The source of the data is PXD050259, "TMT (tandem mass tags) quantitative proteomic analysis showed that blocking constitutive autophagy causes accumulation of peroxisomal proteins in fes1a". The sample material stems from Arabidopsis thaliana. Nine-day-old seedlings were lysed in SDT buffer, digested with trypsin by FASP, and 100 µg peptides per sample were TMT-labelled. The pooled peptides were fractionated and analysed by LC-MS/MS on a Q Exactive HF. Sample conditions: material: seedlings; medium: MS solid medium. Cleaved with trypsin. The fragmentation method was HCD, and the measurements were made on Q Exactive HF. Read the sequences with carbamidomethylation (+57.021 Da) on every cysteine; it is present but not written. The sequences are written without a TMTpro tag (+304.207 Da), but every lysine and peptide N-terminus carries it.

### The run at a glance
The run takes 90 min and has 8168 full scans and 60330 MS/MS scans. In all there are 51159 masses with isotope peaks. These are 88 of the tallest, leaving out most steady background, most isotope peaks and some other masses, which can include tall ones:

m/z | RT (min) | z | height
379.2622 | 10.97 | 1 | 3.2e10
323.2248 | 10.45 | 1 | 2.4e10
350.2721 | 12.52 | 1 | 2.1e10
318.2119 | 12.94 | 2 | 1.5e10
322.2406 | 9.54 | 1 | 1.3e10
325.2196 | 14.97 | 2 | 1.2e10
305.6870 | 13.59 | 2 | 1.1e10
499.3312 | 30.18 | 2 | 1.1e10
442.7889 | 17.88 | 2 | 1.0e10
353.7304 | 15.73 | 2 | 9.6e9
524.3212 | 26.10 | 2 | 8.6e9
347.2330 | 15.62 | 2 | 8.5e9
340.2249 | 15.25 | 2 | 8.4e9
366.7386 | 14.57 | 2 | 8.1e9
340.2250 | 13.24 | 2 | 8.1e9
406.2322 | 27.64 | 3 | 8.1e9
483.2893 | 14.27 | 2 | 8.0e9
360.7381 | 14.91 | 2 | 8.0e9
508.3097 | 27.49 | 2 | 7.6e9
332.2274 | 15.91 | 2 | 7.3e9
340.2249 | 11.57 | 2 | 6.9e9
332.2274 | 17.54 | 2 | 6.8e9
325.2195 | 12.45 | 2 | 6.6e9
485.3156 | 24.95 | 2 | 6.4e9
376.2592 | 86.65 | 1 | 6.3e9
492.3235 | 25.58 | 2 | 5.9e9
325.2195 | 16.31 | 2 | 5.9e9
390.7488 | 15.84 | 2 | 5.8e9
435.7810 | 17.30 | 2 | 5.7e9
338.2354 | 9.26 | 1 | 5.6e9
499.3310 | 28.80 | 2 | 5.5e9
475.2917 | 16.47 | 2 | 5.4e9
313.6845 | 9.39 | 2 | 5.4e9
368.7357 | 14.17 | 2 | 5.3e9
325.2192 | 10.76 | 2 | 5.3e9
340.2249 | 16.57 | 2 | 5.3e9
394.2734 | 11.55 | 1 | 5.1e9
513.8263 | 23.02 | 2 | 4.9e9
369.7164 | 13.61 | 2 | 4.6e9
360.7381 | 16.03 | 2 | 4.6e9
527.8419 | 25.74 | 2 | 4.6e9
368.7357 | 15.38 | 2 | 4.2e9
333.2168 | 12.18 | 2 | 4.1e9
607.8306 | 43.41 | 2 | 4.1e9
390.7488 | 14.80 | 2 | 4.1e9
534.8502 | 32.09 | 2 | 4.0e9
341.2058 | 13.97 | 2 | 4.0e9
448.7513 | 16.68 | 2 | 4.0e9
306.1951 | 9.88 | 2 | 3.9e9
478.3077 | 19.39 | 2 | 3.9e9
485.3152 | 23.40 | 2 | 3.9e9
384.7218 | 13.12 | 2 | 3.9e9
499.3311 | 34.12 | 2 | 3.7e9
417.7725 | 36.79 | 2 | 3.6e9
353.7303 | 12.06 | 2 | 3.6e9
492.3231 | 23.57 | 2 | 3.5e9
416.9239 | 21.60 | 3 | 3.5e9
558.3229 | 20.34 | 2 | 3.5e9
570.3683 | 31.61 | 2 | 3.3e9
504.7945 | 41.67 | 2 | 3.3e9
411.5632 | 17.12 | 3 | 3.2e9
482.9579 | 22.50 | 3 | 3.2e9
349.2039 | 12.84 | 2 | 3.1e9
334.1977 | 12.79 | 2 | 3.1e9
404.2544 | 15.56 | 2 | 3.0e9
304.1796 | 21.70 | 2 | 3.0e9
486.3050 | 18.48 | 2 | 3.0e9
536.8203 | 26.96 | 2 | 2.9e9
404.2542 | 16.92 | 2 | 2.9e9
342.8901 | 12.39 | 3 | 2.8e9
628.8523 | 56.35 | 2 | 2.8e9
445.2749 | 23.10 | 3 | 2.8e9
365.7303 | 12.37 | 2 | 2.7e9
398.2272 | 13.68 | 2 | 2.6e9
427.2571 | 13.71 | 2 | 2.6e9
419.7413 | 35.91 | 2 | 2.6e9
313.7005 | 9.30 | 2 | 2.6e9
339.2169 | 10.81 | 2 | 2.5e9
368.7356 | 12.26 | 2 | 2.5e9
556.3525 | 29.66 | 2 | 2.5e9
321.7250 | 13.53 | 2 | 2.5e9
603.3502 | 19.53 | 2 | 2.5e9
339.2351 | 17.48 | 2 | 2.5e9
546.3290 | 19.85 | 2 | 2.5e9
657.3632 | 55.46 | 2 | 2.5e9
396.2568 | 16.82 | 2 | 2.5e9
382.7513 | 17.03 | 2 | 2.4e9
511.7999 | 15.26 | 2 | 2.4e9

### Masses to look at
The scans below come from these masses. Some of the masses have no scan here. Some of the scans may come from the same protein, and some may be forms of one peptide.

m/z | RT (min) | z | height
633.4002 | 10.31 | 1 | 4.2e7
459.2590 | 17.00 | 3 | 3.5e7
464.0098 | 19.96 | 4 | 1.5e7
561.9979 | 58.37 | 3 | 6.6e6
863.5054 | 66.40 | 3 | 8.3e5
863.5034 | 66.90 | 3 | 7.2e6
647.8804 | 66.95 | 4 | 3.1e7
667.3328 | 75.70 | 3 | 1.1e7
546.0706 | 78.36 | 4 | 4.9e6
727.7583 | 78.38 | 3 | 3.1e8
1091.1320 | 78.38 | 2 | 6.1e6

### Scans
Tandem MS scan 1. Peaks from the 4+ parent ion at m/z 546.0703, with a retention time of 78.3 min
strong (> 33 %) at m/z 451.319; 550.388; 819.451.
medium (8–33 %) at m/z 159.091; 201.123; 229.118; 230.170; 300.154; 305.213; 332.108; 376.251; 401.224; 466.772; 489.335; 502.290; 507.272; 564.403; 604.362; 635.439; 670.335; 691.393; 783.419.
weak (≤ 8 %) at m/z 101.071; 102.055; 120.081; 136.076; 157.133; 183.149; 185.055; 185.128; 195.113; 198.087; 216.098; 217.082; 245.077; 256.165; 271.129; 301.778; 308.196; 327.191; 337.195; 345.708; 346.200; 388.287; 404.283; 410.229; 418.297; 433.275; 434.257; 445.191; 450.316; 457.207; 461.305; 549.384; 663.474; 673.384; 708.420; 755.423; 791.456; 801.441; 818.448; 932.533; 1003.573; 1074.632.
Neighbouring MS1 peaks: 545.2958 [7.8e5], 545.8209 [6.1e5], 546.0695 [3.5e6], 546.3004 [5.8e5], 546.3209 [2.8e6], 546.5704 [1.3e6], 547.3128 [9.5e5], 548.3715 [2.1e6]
Plausible peptides:
- ALDSQIAALSEDIVK 99%
Source protein: AT4g32260/F10M6_100 (PDE334, Q42139)
Ions assigned:
101.07: imm(Q)
102.06: imm(E)
157.13: int IA-CO
185.13: int IA
198.09: int SQ-H2O
201.12: int LS
216.10: int SQ
217.08: int SE
229.12: int LD
245.08: int ED
256.17: int IAA
305.21: intact tag
332.11: int SED
376.25: b1
445.19: int LSED
451.32: y1
489.34: b2
550.39: y2
604.36: b3
663.47: y3
673.38: b4-H2O
691.39: b4
791.46: a5
801.44: b5-H2O
819.45: b5
932.53: b6
1003.57: b7

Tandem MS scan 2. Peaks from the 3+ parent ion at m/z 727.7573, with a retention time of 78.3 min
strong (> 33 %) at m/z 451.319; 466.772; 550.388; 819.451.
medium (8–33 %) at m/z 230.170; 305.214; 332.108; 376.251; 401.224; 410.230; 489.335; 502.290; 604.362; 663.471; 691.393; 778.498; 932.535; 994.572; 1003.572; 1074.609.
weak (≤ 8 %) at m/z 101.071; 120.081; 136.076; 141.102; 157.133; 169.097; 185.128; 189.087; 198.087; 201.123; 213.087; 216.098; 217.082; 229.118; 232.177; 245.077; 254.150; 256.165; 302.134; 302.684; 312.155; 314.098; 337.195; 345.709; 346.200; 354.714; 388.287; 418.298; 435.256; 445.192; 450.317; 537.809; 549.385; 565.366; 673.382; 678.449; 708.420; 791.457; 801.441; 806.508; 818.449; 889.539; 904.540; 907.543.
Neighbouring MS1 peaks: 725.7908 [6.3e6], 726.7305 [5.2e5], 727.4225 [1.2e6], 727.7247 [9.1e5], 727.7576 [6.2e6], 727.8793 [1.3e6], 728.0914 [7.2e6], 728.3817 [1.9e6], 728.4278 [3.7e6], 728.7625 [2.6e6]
The same neutral mass as scan 1, at another charge and at about the same time. Recurring here: that scan's b3, b4, b5, b6, b7, y1, y2 and y3.
Plausible peptides:
- ALDSQIAALSEDIVK 99%
Source protein: AT4g32260/F10M6_100 (PDE334, Q42139)
Ions assigned:
101.07: imm(Q)
157.13: int IA-CO
185.13: int IA
189.09: int SE-CO
198.09: int SQ-H2O
201.12: int LS
216.10: int SQ
217.08: int SE
229.12: int LD
245.08: int ED
256.17: int IAA
305.21: intact tag
314.10: int SED-H2O
332.11: int SED
376.25: b1
445.19: int LSED
451.32: y1
489.34: b2
550.39: y2
604.36: b3
663.47: y3
673.38: b4-H2O
691.39: b4
778.50: y4
791.46: a5
801.44: b5-H2O
819.45: b5
904.54: a6
907.54: y5
932.54: b6
994.57: y6
1003.57: b7
1074.61: b8

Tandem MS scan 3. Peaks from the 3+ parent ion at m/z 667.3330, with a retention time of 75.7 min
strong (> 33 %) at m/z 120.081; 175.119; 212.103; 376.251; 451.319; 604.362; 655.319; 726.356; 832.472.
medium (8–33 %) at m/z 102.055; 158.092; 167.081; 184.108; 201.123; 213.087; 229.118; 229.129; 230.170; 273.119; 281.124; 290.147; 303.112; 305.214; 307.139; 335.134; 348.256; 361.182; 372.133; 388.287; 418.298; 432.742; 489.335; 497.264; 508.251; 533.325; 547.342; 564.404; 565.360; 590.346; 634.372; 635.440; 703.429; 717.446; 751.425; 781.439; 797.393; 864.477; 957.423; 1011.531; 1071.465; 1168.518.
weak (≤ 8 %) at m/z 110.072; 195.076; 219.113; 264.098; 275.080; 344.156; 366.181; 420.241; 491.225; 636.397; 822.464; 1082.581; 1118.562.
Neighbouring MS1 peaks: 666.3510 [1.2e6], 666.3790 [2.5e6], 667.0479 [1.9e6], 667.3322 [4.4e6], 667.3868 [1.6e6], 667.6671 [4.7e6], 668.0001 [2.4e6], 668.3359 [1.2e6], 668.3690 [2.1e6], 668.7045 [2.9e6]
Plausible peptides:
- AIDLDPNCAAFFADR 99%
Source protein: Protein SGT1 homolog B (SGT1B, Q9SUT5)
Ions assigned:
120.08: imm(F)
158.09: y1-NH3
175.12: y1
184.11: int PN-CO
201.12: int ID-CO
212.10: int PN
213.09: int DP
219.11: int AF
229.12: int ID
273.12: y2-NH3
275.08: int NC
290.15: y2
303.11: int CAA
305.21: intact tag
344.16: y3-NH3
348.26: a1
361.18: y3
366.18: int AFF
372.13: int PNC
376.25: b1
489.34: b2
491.23: y4-NH3
508.25: y4
604.36: b3
655.32: y5
717.45: b4
726.36: y6
797.39: y7
832.47: b5
957.42: y8
1071.47: y9
1168.52: y10

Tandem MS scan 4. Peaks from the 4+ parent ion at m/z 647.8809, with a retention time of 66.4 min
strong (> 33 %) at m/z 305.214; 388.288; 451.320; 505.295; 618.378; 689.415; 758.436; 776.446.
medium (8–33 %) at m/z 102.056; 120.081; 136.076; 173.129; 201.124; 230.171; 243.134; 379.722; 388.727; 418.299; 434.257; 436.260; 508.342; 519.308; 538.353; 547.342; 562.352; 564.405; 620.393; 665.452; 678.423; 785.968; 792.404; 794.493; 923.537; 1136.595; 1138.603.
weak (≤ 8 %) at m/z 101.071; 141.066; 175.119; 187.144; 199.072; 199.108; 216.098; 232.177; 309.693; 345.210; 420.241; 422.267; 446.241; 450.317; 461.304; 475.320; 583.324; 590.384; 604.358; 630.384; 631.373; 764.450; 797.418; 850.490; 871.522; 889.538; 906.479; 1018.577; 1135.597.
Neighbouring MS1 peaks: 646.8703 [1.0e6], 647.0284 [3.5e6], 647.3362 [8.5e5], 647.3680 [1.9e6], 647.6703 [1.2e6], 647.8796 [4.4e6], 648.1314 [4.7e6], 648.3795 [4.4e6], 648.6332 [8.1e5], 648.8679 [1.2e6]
Plausible peptides:
- EALASLESQKEETIK 99%
Source protein: AT4g32260/F10M6_100 (PDE334, Q42139)
Ions assigned:
101.07: imm(Q)
102.06: imm(E)
173.13: int SL-CO
201.12: int SL
216.10: int SQ
243.13: int LE
305.21: intact tag
434.26: b1
451.32: y1
505.30: b2
562.35: int KE
564.41: y2
590.38: a3
618.38: b3
665.45: y3
678.42: y6++
689.42: b4
758.44: b5-H2O
776.45: b5
785.97: y8++
794.49: y4
850.49: y9++
871.52: b6-H2O
889.54: b6
923.54: y5
1018.58: b7

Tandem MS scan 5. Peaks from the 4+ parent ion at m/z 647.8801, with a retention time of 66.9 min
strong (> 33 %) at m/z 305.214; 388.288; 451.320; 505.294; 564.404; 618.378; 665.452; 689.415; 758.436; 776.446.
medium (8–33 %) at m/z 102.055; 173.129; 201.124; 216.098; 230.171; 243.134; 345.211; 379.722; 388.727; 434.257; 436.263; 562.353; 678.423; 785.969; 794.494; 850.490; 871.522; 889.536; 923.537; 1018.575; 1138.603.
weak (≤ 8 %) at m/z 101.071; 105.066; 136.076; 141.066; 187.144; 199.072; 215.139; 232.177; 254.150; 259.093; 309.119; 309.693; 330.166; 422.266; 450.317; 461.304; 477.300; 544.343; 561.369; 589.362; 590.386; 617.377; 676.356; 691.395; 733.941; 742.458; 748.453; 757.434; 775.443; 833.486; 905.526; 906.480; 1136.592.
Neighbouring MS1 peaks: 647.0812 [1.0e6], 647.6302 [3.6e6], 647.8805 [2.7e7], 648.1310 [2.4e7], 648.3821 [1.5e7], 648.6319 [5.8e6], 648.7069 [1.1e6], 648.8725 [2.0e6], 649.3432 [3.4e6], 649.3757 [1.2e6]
Same precursor as scan 4. The peaks in common include that scan's y1, y2, y3, y4, y5, y6++, y8++ and y9++.
Plausible peptides:
- EALASLESQKEETIK 99%
Source protein: AT4g32260/F10M6_100 (PDE334, Q42139)
Ions assigned:
101.07: imm(Q)
102.06: imm(E)
173.13: int SL-CO
187.14: int TI-CO
201.12: int SL
215.14: int TI
216.10: int SQ
243.13: int LE
259.09: int EE
305.21: intact tag
330.17: int SLE
434.26: b1
451.32: y1
477.30: a2
505.29: b2
544.34: int KE-H2O
561.37: int QK
562.35: int KE
564.40: y2
590.39: a3
618.38: b3
665.45: y3
678.42: y6++
689.42: b4
691.40: int KEE
733.94: y7-NH3++
742.46: y7++
748.45: a5
758.44: b5-H2O
776.45: b5
785.97: y8++
794.49: y4
833.49: b10++
850.49: y9++
871.52: b6-H2O
889.54: b6
905.53: y5-H2O
923.54: y5
1018.58: b7

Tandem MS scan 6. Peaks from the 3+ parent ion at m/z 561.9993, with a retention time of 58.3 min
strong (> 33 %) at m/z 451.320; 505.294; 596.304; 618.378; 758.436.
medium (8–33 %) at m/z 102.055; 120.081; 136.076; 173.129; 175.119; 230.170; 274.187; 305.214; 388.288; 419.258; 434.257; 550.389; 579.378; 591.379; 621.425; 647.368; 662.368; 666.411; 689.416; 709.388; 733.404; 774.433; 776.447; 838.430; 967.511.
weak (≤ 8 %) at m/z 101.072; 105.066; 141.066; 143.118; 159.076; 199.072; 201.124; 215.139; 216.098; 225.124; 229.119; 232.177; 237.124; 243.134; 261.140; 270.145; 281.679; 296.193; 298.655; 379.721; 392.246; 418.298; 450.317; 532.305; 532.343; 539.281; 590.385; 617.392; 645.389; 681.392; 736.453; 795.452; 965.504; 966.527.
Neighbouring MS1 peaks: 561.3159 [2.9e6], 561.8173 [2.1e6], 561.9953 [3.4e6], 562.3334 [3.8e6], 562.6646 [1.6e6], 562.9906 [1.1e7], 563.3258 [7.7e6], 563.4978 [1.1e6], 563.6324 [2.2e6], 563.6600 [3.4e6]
Relative to scan 5, this peptide measures about 904.52 Da lighter. Recurring here: scan 5's b1, b2, b3, b4, b5 and y1.
Plausible peptides:
- EALASLESQK 99%
Source protein: AT4g32260/F10M6_100 (PDE334, Q42139)
Ions assigned:
101.07: imm(Q)
102.06: imm(E)
141.07: int AS-H2O
159.08: int AS
173.13: int SL-CO
201.12: int SL
215.14: int LE-CO
216.10: int SQ
225.12: int LE-H2O
243.13: int LE
281.68: y2-NH3++
305.21: intact tag
434.26: b1
451.32: y1
505.29: b2
579.38: y2
590.39: a3
618.38: b3
666.41: y3
689.42: b4
758.44: b5-H2O
776.45: b5
795.45: y4

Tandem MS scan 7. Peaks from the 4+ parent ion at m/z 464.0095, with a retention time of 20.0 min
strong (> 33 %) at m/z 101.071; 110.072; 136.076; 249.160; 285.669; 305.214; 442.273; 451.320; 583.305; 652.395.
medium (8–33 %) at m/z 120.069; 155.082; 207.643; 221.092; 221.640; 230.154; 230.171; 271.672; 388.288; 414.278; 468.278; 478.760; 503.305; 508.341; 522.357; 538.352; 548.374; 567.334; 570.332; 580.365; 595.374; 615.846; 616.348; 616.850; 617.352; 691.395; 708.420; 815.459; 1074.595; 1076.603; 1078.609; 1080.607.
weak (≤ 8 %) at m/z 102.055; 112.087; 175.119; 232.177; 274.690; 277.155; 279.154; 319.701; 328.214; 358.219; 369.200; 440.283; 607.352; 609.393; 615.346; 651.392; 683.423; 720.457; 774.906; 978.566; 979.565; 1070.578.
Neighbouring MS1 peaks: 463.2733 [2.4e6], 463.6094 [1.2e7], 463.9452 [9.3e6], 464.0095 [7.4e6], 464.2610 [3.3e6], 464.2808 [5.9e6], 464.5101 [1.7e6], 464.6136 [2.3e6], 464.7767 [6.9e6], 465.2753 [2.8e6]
Plausible peptides:
- YDHQERPTAK 99%
Source protein: Casein kinase II subunit alpha-4, chloroplastic (CKA4, O64816)
Ions assigned:
101.07: imm(Q)
102.06: imm(E)
110.07: imm(H)
112.09: imm(R-NH3)
136.08: imm(Y)
305.21: intact tag
440.28: a1
451.32: y1
468.28: b1
503.31: y6++
522.36: y2
567.33: y7++
583.31: b2
720.46: y4

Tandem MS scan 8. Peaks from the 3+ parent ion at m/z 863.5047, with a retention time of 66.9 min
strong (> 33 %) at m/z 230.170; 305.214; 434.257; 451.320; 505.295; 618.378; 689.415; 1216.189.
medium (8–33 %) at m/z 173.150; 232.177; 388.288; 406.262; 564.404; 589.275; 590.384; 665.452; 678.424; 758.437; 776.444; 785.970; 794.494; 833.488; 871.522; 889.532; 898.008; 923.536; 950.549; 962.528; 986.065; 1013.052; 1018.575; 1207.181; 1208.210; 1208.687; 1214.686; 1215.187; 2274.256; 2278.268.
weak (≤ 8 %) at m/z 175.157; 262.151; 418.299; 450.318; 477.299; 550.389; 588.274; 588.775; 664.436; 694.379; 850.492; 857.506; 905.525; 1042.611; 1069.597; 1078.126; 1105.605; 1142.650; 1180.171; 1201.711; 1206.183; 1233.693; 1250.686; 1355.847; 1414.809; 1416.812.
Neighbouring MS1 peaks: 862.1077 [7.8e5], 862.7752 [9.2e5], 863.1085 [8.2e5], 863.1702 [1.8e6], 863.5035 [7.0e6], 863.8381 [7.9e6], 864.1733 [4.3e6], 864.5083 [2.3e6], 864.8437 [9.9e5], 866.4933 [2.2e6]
Same neutral mass as scan 5, at another charge and at about the same time. The peaks in common include that scan's y1, y2, y3, y4, y5, y6++, y8++ and y9++.
Plausible peptides:
- EALASLESQKEETIK 99%
Source protein: AT4g32260/F10M6_100 (PDE334, Q42139)
Ions assigned:
305.21: intact tag
406.26: a1
434.26: b1
451.32: y1
477.30: a2
505.30: b2
564.40: y2
590.38: a3
618.38: b3
665.45: y3
678.42: y6++
689.42: b4
758.44: b5-H2O
776.44: b5
785.97: y8++
794.49: y4
833.49: b10++
850.49: y9++
857.51: p-H2O+++
871.52: b6-H2O
889.53: b6
898.01: b11++
905.53: y5-H2O
923.54: y5
950.55: y11++
962.53: b12++
986.07: y12++
1013.05: b13++
1018.58: b7
1042.61: y13++
1069.60: b14++
1078.13: y14++
1105.61: b8
1355.85: y6

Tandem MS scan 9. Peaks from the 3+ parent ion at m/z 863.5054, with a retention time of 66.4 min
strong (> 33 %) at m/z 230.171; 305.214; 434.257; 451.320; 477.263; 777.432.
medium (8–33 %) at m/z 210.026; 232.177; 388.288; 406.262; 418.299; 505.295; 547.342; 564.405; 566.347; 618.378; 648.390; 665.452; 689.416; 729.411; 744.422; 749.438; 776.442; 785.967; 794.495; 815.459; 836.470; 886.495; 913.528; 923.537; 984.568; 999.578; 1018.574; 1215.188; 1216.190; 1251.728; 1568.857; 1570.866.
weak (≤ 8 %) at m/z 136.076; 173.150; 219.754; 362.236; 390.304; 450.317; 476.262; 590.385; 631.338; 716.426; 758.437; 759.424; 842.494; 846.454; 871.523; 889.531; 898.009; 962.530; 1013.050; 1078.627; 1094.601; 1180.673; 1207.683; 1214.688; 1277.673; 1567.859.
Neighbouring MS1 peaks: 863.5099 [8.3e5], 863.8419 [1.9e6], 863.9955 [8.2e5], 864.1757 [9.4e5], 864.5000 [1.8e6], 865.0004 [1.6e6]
Same neutral mass as scan 4, in a different charge state and at about the same time. Recurring here: scan 4's b6, b7, y1, y2, y3, y4, y5 and y8++.
Plausible peptides:
- EALASLESQKEETIK 99%
Source protein: AT4g32260/F10M6_100 (PDE334, Q42139)
Ions assigned:
305.21: intact tag
406.26: a1
434.26: b1
451.32: y1
505.30: b2
564.41: y2
590.39: a3
618.38: b3
665.45: y3
689.42: b4
758.44: b5-H2O
776.44: b5
785.97: y8++
794.50: y4
871.52: b6-H2O
889.53: b6
898.01: b11++
923.54: y5
962.53: b12++
1013.05: b13++
1018.57: b7

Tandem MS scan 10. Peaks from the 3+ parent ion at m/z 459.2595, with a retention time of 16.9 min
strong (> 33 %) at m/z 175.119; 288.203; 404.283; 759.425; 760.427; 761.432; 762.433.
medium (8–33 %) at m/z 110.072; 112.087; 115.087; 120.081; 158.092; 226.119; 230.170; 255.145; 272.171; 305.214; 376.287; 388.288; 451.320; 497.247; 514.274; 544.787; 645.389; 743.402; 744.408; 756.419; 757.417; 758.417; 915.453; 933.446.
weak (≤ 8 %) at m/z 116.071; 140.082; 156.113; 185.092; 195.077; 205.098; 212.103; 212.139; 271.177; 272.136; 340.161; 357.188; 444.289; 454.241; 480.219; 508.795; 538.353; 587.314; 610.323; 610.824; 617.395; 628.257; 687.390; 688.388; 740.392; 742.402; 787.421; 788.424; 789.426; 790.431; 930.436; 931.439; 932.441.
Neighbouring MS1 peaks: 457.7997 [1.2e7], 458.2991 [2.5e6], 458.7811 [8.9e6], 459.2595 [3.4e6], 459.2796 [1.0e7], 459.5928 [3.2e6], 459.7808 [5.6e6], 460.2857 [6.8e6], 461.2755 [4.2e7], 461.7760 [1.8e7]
Plausible peptides:
- RPGSSPSDIR 75%
Source protein: Nudix hydrolase 23, chloroplastic (NUDT23, P93740), if the peptide is right
Ions assigned:
112.09: imm(R-NH3)
158.09: y1-NH3
175.12: y1
271.18: y2-NH3
288.20: y2
305.21: intact tag
544.79: b8++
587.31: y5
688.39: p++
915.45: y9

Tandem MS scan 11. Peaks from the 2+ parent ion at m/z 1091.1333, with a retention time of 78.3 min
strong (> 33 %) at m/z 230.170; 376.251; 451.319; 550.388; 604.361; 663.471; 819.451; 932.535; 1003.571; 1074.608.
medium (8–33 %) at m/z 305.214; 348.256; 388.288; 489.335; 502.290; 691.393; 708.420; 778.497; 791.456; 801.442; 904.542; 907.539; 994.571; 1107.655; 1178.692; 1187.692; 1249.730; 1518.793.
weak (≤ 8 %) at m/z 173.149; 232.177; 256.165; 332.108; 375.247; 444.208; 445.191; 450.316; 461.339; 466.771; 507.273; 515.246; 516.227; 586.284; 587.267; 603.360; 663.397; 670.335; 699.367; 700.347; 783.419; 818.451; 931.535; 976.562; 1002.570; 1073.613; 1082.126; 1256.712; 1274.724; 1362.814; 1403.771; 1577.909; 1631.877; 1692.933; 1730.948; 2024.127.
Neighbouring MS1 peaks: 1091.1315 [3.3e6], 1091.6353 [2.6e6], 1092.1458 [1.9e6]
The same neutral mass as scan 1, in a different charge state and at about the same time. Shared peaks include that scan's b3, b4, b5, b6, b7, y1, y2 and y3.
Plausible peptides:
- ALDSQIAALSEDIVK 99%
Source protein: AT4g32260/F10M6_100 (PDE334, Q42139)
Ions assigned:
256.17: int IAA
305.21: intact tag
332.11: int SED
348.26: a1
376.25: b1
444.21: int LDSQ
445.19: int LSED
451.32: y1
461.34: a2
489.34: b2
550.39: y2
604.36: b3
663.40: a4
663.47: y3
691.39: b4
778.50: y4
791.46: a5
801.44: b5-H2O
819.45: b5
904.54: a6
907.54: y5
932.54: b6
976.56: y6-H2O
994.57: y6
1003.57: b7
1074.61: b8
1082.13: p-H2O++
1107.66: y7
1178.69: y8
1187.69: b9
1249.73: y9
1256.71: b10-H2O
1274.72: b10
1362.81: y10
1403.77: b11
1518.79: b12
1577.91: y12
1631.88: b13
1692.93: y13
1730.95: b14

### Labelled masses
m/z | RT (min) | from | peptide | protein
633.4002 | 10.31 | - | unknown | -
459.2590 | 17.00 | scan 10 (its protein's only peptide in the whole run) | RPGSSPSDIR (uncertain) | NUDT23, if the peptide is right (rests on one peptide)
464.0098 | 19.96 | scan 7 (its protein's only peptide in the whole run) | YDHQERPTAK | CKA4 (rests on one peptide)
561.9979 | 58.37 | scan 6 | EALASLESQK | PDE334
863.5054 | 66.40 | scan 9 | EALASLESQKEETIK | PDE334
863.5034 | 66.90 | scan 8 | EALASLESQKEETIK | PDE334
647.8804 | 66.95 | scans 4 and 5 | EALASLESQKEETIK | PDE334
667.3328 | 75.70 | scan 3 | AIDLDPNCAAFFADR | SGT1B
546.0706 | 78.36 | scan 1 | ALDSQIAALSEDIVK | PDE334
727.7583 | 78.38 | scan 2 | ALDSQIAALSEDIVK | PDE334
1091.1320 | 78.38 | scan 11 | ALDSQIAALSEDIVK | PDE334

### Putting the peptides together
- Scans 1, 2, 4, 5, 6, 8, 9 and 11: 3 peptides of AT4g32260/F10M6_100 (PDE334, Q42139). These scans cover residues 185-214 of its 219 residues.